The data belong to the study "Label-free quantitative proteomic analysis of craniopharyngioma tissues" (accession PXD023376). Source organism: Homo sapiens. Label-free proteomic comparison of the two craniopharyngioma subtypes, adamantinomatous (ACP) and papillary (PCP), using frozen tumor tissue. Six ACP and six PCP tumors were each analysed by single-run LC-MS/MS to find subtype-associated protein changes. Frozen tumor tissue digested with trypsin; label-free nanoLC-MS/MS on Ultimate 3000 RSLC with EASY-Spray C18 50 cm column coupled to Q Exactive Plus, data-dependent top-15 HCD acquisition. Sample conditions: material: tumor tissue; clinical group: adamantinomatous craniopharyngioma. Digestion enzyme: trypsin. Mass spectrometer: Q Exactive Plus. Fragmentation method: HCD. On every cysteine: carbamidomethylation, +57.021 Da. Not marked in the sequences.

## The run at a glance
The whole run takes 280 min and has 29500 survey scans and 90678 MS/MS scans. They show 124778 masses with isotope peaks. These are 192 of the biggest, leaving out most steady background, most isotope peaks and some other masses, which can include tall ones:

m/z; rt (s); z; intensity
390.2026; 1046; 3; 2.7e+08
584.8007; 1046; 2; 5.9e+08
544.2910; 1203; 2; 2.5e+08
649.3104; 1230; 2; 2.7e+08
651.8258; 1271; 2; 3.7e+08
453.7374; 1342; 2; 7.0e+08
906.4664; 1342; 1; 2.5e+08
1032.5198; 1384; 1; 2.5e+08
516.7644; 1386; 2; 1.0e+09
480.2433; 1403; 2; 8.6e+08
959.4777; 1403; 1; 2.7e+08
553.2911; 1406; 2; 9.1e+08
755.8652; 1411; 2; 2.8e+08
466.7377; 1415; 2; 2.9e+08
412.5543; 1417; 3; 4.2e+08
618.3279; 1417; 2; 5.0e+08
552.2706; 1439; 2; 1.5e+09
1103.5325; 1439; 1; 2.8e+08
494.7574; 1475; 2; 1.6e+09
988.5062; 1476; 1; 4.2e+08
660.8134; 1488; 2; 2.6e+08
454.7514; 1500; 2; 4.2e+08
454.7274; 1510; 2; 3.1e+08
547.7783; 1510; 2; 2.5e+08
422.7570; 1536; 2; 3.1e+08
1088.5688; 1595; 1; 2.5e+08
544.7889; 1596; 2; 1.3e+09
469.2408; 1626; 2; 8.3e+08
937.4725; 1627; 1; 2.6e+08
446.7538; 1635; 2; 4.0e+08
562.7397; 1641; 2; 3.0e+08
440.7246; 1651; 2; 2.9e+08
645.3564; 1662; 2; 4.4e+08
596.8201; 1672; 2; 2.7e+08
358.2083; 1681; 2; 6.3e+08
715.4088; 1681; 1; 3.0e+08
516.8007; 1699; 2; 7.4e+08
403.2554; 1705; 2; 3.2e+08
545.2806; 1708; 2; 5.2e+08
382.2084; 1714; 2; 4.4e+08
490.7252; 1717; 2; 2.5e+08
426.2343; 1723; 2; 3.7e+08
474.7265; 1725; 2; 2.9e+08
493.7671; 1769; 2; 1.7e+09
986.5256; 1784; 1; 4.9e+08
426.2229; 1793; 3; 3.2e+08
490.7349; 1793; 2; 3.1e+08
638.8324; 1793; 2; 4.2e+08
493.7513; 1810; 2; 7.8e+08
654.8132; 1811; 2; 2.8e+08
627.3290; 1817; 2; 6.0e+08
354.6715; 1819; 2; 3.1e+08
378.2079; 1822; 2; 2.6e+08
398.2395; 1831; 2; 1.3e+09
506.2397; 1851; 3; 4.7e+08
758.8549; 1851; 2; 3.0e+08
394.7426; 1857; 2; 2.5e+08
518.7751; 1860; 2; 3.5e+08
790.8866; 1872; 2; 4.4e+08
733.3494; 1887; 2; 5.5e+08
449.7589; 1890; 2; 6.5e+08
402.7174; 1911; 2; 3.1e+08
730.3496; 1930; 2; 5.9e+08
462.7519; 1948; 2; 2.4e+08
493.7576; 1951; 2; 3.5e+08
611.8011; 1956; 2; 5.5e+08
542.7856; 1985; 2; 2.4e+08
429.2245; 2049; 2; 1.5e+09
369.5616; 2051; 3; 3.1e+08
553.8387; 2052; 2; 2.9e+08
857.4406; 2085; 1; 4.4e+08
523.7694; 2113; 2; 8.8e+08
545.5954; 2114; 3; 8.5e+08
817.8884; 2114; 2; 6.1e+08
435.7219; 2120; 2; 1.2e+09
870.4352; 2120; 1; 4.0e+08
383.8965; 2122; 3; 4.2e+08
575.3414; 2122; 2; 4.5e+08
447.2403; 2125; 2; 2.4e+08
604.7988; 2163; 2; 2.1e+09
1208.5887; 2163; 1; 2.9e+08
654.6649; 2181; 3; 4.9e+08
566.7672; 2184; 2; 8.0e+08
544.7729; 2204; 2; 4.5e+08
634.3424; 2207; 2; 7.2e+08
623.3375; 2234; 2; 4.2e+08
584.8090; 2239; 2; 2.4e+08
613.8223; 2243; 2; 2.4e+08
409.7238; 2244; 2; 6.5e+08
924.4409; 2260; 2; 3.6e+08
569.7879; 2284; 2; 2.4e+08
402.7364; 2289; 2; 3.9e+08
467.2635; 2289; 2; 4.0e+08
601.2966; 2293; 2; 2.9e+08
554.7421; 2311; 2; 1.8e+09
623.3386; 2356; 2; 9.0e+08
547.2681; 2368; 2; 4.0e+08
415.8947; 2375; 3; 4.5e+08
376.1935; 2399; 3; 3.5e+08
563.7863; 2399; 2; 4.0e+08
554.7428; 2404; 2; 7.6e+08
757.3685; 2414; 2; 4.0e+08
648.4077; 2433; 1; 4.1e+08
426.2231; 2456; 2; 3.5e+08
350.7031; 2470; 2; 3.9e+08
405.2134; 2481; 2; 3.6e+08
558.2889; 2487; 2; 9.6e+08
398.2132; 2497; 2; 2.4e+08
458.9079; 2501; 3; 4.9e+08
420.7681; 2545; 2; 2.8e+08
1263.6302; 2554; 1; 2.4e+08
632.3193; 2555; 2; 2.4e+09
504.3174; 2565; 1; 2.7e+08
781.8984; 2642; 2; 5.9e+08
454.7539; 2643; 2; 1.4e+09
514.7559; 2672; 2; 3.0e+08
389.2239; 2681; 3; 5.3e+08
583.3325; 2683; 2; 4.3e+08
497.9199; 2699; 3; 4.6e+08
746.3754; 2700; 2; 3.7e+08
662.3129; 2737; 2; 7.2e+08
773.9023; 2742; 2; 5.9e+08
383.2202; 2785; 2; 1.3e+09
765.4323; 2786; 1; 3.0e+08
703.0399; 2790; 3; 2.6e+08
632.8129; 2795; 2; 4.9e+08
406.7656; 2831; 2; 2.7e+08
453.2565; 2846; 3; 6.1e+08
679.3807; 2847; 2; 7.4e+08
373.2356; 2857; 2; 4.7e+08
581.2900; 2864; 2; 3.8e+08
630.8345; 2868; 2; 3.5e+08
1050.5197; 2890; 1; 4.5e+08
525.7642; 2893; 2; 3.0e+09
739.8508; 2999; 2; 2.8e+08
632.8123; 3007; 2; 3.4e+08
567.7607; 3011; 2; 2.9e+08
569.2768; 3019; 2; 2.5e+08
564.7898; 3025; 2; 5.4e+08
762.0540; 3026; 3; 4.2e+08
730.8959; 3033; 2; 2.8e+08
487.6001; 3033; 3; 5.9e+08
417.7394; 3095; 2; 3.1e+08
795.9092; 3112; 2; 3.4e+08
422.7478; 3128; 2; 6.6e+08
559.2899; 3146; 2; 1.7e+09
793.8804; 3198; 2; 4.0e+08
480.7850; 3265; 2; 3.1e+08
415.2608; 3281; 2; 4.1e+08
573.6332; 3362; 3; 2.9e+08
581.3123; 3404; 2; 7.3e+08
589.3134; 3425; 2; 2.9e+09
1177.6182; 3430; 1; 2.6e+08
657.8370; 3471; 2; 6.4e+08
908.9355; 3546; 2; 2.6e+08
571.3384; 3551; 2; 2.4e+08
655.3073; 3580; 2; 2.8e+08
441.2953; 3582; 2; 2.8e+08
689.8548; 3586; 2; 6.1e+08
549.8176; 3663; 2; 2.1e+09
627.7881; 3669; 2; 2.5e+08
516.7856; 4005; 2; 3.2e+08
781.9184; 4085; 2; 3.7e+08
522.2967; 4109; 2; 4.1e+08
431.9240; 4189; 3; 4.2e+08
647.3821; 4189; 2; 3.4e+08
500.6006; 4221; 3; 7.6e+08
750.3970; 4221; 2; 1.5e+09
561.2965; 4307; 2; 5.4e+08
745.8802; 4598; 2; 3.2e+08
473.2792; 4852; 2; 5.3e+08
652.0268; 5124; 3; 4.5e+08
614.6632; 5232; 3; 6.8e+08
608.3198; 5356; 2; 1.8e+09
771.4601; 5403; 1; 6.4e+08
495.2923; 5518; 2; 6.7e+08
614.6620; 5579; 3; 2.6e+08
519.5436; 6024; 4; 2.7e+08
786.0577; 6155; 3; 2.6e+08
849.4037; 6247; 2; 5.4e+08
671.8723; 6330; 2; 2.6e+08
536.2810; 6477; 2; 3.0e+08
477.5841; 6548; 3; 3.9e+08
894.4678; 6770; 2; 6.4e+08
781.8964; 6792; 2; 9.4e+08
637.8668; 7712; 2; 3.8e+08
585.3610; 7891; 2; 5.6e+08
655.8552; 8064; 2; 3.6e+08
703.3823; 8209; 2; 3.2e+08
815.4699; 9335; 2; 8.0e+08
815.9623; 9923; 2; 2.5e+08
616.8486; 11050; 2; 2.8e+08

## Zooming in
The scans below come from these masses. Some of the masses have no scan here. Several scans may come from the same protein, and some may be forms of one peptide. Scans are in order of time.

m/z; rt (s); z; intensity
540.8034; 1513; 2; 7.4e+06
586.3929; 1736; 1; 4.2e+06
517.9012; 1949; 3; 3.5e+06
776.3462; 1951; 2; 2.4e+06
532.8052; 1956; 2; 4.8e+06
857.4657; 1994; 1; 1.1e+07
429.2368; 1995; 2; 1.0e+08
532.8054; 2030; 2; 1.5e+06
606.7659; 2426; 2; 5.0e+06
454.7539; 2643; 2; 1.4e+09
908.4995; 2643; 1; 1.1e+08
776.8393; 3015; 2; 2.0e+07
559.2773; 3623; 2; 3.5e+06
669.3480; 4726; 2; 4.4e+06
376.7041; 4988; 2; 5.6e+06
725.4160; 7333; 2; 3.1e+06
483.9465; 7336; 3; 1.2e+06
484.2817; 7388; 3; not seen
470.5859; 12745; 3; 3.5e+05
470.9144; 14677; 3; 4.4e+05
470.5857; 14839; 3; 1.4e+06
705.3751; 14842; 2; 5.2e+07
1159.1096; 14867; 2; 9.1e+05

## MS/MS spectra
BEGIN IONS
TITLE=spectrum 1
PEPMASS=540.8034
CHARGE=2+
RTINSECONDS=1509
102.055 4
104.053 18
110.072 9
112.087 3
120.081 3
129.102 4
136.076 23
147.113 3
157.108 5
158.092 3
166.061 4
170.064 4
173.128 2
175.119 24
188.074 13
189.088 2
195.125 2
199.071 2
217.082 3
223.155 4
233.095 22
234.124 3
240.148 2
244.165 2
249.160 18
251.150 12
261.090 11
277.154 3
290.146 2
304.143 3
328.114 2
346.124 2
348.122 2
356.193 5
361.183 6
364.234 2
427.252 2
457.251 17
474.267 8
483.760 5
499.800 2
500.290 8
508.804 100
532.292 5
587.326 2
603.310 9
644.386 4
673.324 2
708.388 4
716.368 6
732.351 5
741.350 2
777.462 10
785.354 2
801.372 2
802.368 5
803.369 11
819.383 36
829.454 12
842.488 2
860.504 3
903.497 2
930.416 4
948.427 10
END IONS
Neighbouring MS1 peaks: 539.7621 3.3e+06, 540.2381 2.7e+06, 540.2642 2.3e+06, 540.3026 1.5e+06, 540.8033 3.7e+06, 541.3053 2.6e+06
Assignments:
y1 +R 175.12
y5 587.33
y6 +E 716.37
y7 +L 829.45
y8++ +H 483.76
b2 +LH 251.15
b3 +L 364.23
y1-H2O 157.11
y1-NH3 158.09
b5-H2O 532.29
a2 223.16
imm(E) 102.06
imm(H) 110.07
imm(R-NH3) 112.09
Potential peptides:
1. LHLEGQQVR with an M+1 precursor 0.80

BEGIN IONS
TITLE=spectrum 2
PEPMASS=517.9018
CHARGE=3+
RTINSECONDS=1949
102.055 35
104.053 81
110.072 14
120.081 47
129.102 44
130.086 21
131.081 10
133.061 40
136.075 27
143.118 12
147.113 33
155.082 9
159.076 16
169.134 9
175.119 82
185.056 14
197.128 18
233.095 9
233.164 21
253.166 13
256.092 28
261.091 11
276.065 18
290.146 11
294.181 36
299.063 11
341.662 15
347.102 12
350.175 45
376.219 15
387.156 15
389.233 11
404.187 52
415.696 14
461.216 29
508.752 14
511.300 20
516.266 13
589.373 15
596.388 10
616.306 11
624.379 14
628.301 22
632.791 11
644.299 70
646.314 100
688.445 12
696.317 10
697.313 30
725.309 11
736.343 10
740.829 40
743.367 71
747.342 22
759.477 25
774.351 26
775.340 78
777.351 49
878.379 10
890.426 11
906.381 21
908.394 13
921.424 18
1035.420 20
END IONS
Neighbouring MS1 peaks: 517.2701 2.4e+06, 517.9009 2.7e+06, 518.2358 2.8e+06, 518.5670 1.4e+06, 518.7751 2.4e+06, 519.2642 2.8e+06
Assignments:
y1 +R 175.12
y2 +D 290.15
y3 +N 404.19
y5 +EL 646.31
y6 +M 777.35
y7 +M 908.39
y10++ +RAE 632.79
y11++ +E 697.31
y12++ +S 740.83
b2 +AS 159.08
b6 644.30
b7 +M 775.34
b8 +M 906.38
b9 +E 1035.42
y5-H2O 628.30
a2 131.08
a6 616.31
a7 747.34
a8 878.38
int. EM-CO 233.10
int. EM 261.09
imm(E) 102.06
imm(M) 104.05
Potential peptides:
1. ASERAEMMELNDR 0.99
Protein: Glial fibrillary acidic protein (GFAP, P14136)

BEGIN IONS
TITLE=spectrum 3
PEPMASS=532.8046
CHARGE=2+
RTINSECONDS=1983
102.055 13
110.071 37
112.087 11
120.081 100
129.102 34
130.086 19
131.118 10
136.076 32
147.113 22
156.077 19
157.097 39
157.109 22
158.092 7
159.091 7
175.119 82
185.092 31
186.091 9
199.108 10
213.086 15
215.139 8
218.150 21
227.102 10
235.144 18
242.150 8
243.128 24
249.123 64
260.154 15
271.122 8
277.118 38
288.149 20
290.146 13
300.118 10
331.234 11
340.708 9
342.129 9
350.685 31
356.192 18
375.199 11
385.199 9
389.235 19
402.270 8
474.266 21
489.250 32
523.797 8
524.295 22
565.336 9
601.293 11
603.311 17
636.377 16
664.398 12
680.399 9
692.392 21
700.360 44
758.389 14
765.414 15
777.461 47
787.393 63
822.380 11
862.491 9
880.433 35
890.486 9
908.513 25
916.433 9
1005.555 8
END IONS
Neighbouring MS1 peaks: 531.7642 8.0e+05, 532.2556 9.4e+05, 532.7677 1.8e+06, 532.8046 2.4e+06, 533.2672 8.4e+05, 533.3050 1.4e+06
Assignments:
y1 +R 175.12
y6++ 340.71
y7 +P 777.46
y7++ 389.24
b2 +RM 288.15
b3 +P 385.20
b6 +PPL 692.39
b8 +PT 890.49
y1-H2O 157.11
y1-NH3 158.09
y3-NH3 356.19
y4-NH3++ 235.14
b2-NH3 271.12
a2 260.15
a6 664.40
a8 862.49
precursor-H2O++ 523.80
precursor-NH3++ 524.30
imm(R-NH3) 112.09
Potential peptides:
1. RMPPPLPTR 0.99
Protein: Glial fibrillary acidic protein (GFAP, P14136)

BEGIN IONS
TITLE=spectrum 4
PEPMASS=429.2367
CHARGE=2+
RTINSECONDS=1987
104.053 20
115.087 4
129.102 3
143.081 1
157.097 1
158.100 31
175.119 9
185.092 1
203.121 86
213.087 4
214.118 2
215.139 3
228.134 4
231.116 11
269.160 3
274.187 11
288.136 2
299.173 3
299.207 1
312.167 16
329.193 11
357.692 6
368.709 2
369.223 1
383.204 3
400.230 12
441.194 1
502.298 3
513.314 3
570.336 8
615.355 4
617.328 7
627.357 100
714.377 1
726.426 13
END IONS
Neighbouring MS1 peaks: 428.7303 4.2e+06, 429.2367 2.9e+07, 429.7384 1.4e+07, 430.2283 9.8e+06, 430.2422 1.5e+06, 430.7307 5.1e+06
Assignments:
y1 +R 175.12
y3 +PG 329.19
y4 +A 400.23
y5 +L 513.31
y6 +G 570.34
y7 +G 627.36
y8 +V 726.43
b2 +MV 231.12
b3 +G 288.14
y3-NH3 312.17
y4-NH3 383.20
a2 203.12
int. VG-CO 129.10
int. VG 157.10
int. VGG 214.12
int. GGL 228.13
int. GGLA 299.17
imm(M) 104.05
Potential peptides:
1. MVGGLAPGR 0.99
Protein: Glial fibrillary acidic protein (GFAP, P14136)

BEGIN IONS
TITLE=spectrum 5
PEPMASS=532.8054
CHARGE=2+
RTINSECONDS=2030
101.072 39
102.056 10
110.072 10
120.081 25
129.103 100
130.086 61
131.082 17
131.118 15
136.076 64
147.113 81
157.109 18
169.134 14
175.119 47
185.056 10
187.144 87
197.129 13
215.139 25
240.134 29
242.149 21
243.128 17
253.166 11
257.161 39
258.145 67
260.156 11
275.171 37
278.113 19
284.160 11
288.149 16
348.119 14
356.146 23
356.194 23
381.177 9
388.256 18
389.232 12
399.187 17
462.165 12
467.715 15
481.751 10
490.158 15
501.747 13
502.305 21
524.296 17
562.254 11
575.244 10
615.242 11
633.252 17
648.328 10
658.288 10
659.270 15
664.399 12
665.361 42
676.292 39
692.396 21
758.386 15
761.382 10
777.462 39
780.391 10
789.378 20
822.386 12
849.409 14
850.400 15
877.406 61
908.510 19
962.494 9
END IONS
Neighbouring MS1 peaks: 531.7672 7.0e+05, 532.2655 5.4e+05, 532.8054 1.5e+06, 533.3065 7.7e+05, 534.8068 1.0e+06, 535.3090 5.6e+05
Same precursor as scan 3. Recurring here: that scan's b2, b6, y1, y7 and y7++.
Assignments:
y1 +R 175.12
y7 777.46
y7++ 389.23
y8 +M 908.51
b2 +RM 288.15
b6 692.40
y1-H2O 157.11
y3-NH3 356.19
a2 260.16
a6 664.40
precursor-NH3++ 524.30
Potential peptides:
1. RMPPPLPTR 0.65
Protein: Glial fibrillary acidic protein (GFAP, P14136), if the peptide is right

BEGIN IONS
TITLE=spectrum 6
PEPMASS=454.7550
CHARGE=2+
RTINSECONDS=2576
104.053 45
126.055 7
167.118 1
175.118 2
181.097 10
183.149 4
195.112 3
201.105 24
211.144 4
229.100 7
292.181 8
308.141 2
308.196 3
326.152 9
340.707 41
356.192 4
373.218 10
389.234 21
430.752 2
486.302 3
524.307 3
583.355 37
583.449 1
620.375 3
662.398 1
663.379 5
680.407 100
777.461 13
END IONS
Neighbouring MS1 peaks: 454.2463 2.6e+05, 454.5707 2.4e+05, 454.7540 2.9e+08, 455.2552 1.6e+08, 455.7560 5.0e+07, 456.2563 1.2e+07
Compared with scan 3, the neutral mass is about 156.10 Da lighter. Recurring here: that scan's y1, y6++, y7 and y7++. Moved by the same mass: scan 3's b3 to 229.10 (b2 here).
Assignments:
y1 +R 175.12
y3 +PT 373.22
y4 +L 486.30
y5 +P 583.36
y5++ 292.18
y6 +P 680.41
y6++ 340.71
y7 +P 777.46
y7++ 389.23
b2 +MP 229.10
b3 +P 326.15
y3-NH3 356.19
y6-H2O 662.40
y6-NH3 663.38
b3-H2O 308.14
a2 201.11
int. PP-CO 167.12
int. PL-CO 183.15
int. PP 195.11
int. PL 211.14
int. PPL 308.20
imm(M) 104.05
Potential peptides:
1. MPPPLPTR 0.99
Protein: Glial fibrillary acidic protein (GFAP, P14136)

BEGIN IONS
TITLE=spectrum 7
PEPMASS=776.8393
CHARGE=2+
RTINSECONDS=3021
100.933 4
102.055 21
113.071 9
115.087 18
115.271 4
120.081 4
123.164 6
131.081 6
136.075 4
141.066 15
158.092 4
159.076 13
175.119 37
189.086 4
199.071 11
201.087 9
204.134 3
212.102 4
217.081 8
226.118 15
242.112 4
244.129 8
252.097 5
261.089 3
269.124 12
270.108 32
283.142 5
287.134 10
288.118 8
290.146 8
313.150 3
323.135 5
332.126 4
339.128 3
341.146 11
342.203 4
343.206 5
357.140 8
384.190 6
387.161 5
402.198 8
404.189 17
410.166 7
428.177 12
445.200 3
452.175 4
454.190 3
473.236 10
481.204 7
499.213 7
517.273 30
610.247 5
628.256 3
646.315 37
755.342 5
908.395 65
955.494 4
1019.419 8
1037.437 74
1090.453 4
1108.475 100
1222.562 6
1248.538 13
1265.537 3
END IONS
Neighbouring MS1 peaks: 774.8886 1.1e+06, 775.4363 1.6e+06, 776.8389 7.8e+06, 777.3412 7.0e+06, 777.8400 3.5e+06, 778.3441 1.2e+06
Against scan 2, the neutral mass is about 0.98 Da heavier. Shared peaks include scan 2's b2, y1, y2, y3, y5 and y7.
Assignments:
y1 +R 175.12
y2 +D 290.15
y3 +N 404.19
y4 +L 517.27
y5 +E 646.32
y7 +MM 908.40
y8 +E 1037.44
y9 +A 1108.48
b2 +AS 159.08
b3 +E 288.12
b4 +R[Deamidated] 445.20
b8++ 454.19
y1-NH3 158.09
y3-NH3 387.16
y8-H2O 1019.42
y10-NH3 1248.54
b2-H2O 141.07
b3-H2O 270.11
b4-NH3 428.18
b5-NH3 499.21
b6-NH3 628.26
a2 131.08
int. SE-CO 189.09
int. SE-H2O 199.07
int. AE 201.09
int. SE 217.08
int. EM 261.09
int. ER[Deamidated]-H2O 269.12
int. ER[Deamidated] 287.13
int. AEM 332.13
imm(E) 102.06
Potential peptides:
1. ASER[Deamidated]AEMMELNDR 0.90
Protein: Glial fibrillary acidic protein (GFAP, P14136)

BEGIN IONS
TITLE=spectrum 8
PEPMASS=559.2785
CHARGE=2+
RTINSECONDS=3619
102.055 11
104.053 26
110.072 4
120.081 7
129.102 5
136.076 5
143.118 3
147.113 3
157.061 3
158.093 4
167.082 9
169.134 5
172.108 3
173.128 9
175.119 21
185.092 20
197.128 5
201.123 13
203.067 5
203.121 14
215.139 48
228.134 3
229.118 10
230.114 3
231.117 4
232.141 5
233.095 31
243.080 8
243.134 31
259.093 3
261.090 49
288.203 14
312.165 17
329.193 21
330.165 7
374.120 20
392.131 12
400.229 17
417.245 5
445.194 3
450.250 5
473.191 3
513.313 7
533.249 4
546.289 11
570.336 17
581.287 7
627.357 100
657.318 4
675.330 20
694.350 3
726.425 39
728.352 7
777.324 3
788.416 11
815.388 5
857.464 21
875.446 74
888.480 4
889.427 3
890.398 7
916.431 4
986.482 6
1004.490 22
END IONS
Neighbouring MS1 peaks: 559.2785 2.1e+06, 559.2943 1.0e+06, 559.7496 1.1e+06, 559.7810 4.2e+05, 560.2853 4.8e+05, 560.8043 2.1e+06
Compared with scan 4, the neutral mass is about 260.08 Da heavier. The peaks in common include scan 4's y1, y3, y4, y5, y6, y7 and y8.
Assignments:
y1 +R 175.12
y2 +G 232.14
y3 +P 329.19
y4 +A 400.23
y5 +L 513.31
y6 +G 570.34
y7 +G 627.36
y8 +V 726.43
y9 +M 857.46
b2 +EM 261.09
b3 +M 392.13
y1-NH3 158.09
y3-NH3 312.17
b2-H2O 243.08
b3-H2O 374.12
b4-H2O 473.19
a1 102.06
a2 233.10
int. MV-CO 203.12
int. GGL 228.13
int. MV 231.12
imm(M) 104.05
Potential peptides:
1. EMMVGGLAPGR 0.99
Protein: Glial fibrillary acidic protein (GFAP, P14136)

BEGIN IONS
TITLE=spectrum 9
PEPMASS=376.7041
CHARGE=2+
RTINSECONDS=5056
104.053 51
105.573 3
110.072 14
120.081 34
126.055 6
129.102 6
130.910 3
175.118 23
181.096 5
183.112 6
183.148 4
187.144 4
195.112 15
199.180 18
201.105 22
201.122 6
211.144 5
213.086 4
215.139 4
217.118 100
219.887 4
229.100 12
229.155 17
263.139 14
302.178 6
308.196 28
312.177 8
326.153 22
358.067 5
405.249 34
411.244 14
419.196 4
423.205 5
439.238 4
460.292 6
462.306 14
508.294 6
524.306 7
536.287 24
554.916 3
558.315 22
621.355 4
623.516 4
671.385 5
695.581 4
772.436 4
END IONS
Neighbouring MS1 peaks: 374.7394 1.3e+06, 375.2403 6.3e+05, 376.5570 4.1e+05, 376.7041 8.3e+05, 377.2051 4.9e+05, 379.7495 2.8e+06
Compared with scan 6, this peptide measures about 156.10 Da lighter. The peaks in common include scan 6's b2 and b3. Shifted by that mass: that scan's y3 to 217.12 (y2 here), y6 to 524.31 (y5 here), y7 to 621.36 (y6 here).
Assignments:
y2 +PT 217.12
y5 +PPL 524.31
y6 +P 621.36
b2 +MP 229.10
b3 +P 326.15
b4 +P 423.21
b5 +L 536.29
a2 201.11
a5 508.29
int. PL-CO 183.15
int. PP 195.11
int. PL 211.14
int. PPL 308.20
int. PPPL 405.25
imm(M) 104.05
Potential peptides:
1. MPPPLPT 0.90
Protein: Glial fibrillary acidic protein (GFAP, P14136) (or a close relative)

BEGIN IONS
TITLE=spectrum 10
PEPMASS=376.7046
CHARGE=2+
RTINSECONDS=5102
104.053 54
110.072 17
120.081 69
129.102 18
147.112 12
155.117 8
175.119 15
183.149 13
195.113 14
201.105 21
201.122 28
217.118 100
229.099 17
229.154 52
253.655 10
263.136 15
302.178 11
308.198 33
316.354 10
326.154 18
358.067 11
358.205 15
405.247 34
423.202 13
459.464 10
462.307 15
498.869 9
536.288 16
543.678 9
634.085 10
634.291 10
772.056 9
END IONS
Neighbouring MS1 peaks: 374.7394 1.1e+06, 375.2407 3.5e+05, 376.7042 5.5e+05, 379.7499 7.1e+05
The same precursor as scan 9. Recurring here: scan 9's b2, b3, b4, b5 and y2.
Assignments:
y2 +PT 217.12
b2 +MP 229.10
b3 +P 326.15
b4 +P 423.20
b5 +L 536.29
a2 201.11
int. PPL 308.20
int. PPPL 405.25
imm(M) 104.05
Potential peptides:
1. MPPPLPT 0.90
Protein: Glial fibrillary acidic protein (GFAP, P14136) (or a close relative)

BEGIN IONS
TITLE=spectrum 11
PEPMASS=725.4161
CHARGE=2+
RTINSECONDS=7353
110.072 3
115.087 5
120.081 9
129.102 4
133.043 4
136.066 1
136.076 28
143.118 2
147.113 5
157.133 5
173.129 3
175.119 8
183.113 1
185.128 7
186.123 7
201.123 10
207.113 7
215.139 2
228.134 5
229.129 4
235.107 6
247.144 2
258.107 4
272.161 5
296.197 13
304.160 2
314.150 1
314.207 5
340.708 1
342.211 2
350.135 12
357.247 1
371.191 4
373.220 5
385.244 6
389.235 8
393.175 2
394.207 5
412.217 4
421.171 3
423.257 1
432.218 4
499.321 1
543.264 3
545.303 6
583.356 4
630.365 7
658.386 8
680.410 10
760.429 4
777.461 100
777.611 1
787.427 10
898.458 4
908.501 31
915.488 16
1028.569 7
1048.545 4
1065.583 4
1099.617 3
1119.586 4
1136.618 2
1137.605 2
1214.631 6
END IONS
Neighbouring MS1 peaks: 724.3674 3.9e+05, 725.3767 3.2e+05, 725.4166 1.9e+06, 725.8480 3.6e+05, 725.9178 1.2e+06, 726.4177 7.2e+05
Against scan 3, the neutral mass is about 385.22 Da heavier. Recurring here: that scan's y1, y6++, y7 and y7++.
Assignments:
y1 +R 175.12
y3 +PT 373.22
y5 +PL 583.36
y6 +P 680.41
y6++ 340.71
y7 +P 777.46
y7++ 389.24
y8 +M 908.50
y9 +R[Deamidated] 1065.58
y10 +A 1136.62
b2 +LS 201.12
b3 +L 314.21
b4 +A 385.24
y7-NH3 760.43
b2-H2O 183.11
b3-H2O 296.20
a2 173.13
a4 357.25
int. LA-CO 157.13
int. LA 185.13
int. AR[Deamidated] 229.13
int. SLA 272.16
int. LAR[Deamidated] 342.21
Potential peptides:
1. LSLAR[Deamidated]MPPPLPTR 0.90
Protein: Glial fibrillary acidic protein (GFAP, P14136)

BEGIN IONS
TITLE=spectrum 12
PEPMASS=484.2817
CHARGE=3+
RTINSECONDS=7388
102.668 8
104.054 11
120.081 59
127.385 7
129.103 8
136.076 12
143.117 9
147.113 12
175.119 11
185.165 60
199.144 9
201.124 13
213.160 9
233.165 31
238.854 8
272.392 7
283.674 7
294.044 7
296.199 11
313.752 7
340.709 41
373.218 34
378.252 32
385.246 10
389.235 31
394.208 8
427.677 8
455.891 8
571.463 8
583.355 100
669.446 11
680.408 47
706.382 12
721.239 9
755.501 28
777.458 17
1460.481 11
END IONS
Assignments:
y1 +R 175.12
y3 +PT 373.22
y5 +PL 583.36
y6 +P 680.41
y6++ 340.71
y7 +P 777.46
y7++ 389.24
b2 +LS 201.12
b4 +LA 385.25
y5-NH3++ 283.67
b3-H2O 296.20
imm(M) 104.05
Potential peptides:
1. LSLARMPPPLPTR with an M+2 precursor 0.90
Protein: Glial fibrillary acidic protein (GFAP, P14136)

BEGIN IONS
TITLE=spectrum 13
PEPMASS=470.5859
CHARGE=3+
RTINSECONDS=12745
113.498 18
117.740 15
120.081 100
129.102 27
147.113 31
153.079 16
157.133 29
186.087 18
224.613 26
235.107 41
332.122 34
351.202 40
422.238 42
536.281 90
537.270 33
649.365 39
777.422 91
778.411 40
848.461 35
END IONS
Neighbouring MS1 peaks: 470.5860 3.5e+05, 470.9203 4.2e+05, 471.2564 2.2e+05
Assignments:
y1 +K 147.11
y3 +GF 351.20
y4 +A 422.24
y5 +N 536.28
y6 +L 649.37
y8 +GA 777.42
y9 +A 848.46
y1-H2O 129.10
int. NA 186.09
int. FS 235.11
imm(F) 120.08
Potential peptides:
1. VDFSLAGALNAGFK 0.99
Protein: Glial fibrillary acidic protein (GFAP, P14136)

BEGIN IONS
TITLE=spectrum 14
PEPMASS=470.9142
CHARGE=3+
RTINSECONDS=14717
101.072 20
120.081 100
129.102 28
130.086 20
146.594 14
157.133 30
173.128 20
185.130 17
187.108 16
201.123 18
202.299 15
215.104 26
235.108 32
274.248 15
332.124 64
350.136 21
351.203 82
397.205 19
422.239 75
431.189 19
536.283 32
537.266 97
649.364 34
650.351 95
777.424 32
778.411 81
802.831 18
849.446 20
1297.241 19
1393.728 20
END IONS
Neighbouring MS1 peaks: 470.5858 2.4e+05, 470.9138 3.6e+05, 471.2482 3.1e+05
Relative to scan 13, the neutral mass is about 0.98 Da heavier. Recurring here: that scan's y3 and y4. Moved by the same mass: that scan's y5 to 537.27, y6 to 650.35, y8 to 778.41, y9 to 849.45.
Assignments:
y3 +GFK 351.20
y4 +A 422.24
y5 +N[Deamidated] 537.27
y6 +L 650.35
y8 +GA 778.41
y9 +A 849.45
b2 +VD 215.10
y1-H2O 129.10
y1-NH3 130.09
b4-H2O 431.19
a2 187.11
int. LA-CO 157.13
int. SL-CO 173.13
int. LA 185.13
int. SL 201.12
int. FS 235.11
int. DFS-H2O 332.12
int. DFS 350.14
imm(F) 120.08
Potential peptides:
1. VDFSLAGALN[Deamidated]AGFK 0.98
Protein: Glial fibrillary acidic protein (GFAP, P14136)

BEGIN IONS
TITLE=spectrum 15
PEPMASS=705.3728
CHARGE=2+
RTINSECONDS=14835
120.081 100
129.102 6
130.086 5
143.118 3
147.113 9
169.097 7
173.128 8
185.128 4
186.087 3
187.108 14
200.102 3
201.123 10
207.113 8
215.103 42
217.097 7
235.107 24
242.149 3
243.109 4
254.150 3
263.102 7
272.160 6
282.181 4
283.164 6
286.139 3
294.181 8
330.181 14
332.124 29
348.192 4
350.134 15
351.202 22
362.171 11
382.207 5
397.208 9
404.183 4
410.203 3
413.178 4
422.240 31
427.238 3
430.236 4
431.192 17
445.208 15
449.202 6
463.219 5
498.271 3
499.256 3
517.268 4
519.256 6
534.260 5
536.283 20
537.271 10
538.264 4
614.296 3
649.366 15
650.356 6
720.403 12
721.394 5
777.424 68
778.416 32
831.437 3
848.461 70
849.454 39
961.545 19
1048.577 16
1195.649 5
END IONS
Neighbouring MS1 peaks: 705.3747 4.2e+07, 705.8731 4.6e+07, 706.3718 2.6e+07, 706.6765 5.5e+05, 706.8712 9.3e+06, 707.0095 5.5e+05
Same neutral mass as scan 13, in a different charge state, but 35 min later. The peaks in common include that scan's y1, y3, y4, y5, y6, y8 and y9.
Assignments:
y1 +K 147.11
y2 +F 294.18
y3 +G 351.20
y4 +A 422.24
y5 +N 536.28
y6 +L 649.37
y7 +A 720.40
y8 +G 777.42
y9 +A 848.46
y10 +L 961.55
y11 +S 1048.58
y12 +F 1195.65
b2 +VD 215.10
b3 +F 362.17
b4 +S 449.20
y1-H2O 129.10
y1-NH3 130.09
y5-NH3 519.26
y9-NH3 831.44
b4-H2O 431.19
a2 187.11
int. SL-CO 173.13
int. LA 185.13
int. NA 186.09
int. AGA 200.10
int. SL 201.12
int. FS-CO 207.11
int. FS-H2O 217.10
int. FS 235.11
int. LAG 242.15
int. NAG 243.11
int. SLA-H2O 254.15
int. DF 263.10
int. SLA 272.16
int. FSL-H2O 330.18
int. DFS-H2O 332.12
int. FSL 348.19
int. DFS 350.13
int. DFSL 463.22
imm(F) 120.08
Potential peptides:
1. VDFSLAGALNAGFK 0.99
Protein: Glial fibrillary acidic protein (GFAP, P14136)

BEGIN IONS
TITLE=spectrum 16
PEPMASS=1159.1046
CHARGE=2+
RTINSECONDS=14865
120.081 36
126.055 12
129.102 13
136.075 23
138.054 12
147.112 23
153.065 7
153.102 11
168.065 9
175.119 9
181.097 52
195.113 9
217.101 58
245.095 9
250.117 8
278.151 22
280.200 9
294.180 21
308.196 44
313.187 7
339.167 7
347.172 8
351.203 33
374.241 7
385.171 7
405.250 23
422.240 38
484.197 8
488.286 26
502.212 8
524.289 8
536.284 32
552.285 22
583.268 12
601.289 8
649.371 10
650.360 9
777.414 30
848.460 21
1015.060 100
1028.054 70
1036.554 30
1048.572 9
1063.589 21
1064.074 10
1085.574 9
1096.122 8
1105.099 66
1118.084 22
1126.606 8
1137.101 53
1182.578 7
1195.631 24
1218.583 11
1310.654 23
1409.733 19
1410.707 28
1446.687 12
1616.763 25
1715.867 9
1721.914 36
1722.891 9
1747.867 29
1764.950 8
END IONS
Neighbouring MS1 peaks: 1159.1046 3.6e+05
Assignments:
y1 +K 147.11
y2 +F 294.18
y3 +G 351.20
y4 +A 422.24
y5 +N 536.28
y6 +L 649.37
y8 +GA 777.41
y9 +A 848.46
y11 +SL 1048.57
y12 +F 1195.63
y13 +D 1310.65
y14 +V 1409.73
b2 +M[Oxidation]P 245.10
b5 +PPL 552.29
y1-H2O 129.10
b2-CH4SO 181.10
b3-CH4SO 278.15
b5-CH4SO 488.29
a2 217.10
a5 524.29
int. PPL 308.20
int. LAGA 313.19
int. PPPL 405.25
imm(F) 120.08
Potential peptides:
1. M[Oxidation]PPPLPTRVDFSLAGALNAGFK with an M+2 precursor 0.90
Protein: Glial fibrillary acidic protein (GFAP, P14136)

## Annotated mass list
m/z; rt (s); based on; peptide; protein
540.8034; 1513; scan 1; LHLEGQQVR with an M+1 precursor (uncertain); -
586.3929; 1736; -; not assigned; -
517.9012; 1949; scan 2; ASERAEMMELNDR; GFAP
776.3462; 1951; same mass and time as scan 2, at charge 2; ASERAEMMELNDR; GFAP
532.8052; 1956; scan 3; RMPPPLPTR; GFAP
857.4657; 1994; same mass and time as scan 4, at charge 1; MVGGLAPGR; GFAP
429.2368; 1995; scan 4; MVGGLAPGR; GFAP
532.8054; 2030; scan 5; RMPPPLPTR (uncertain); GFAP, if the peptide is right
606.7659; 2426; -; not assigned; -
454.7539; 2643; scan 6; MPPPLPTR; GFAP
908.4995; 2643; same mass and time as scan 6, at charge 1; MPPPLPTR; GFAP
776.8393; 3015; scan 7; ASER[Deamidated]AEMMELNDR; GFAP
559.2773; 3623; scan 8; EMMVGGLAPGR; GFAP
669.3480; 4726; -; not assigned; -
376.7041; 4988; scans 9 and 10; MPPPLPT; GFAP (or a close relative)
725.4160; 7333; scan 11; LSLAR[Deamidated]MPPPLPTR; GFAP
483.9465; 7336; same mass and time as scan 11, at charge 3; LSLAR[Deamidated]MPPPLPTR; GFAP
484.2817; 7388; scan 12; LSLARMPPPLPTR with an M+2 precursor; GFAP
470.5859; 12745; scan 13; VDFSLAGALNAGFK; GFAP
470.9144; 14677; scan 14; VDFSLAGALN[Deamidated]AGFK; GFAP
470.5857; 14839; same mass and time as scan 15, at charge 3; VDFSLAGALNAGFK; GFAP
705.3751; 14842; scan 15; VDFSLAGALNAGFK; GFAP
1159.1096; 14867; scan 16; M[Oxidation]PPPLPTRVDFSLAGALNAGFK with an M+2 precursor; GFAP

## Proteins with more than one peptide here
- Scans 2, 3, 4, 6, 7, 8, 9, 10, 11, 12, 13, 14, 15 and 16: 9 peptides of Glial fibrillary acidic protein (GFAP, P14136). These scans cover residues 19-29, 37-63 and 67-79 of its 432 residues. 1 of the peptides could also come from a close relative. Scan 5 may belong here too.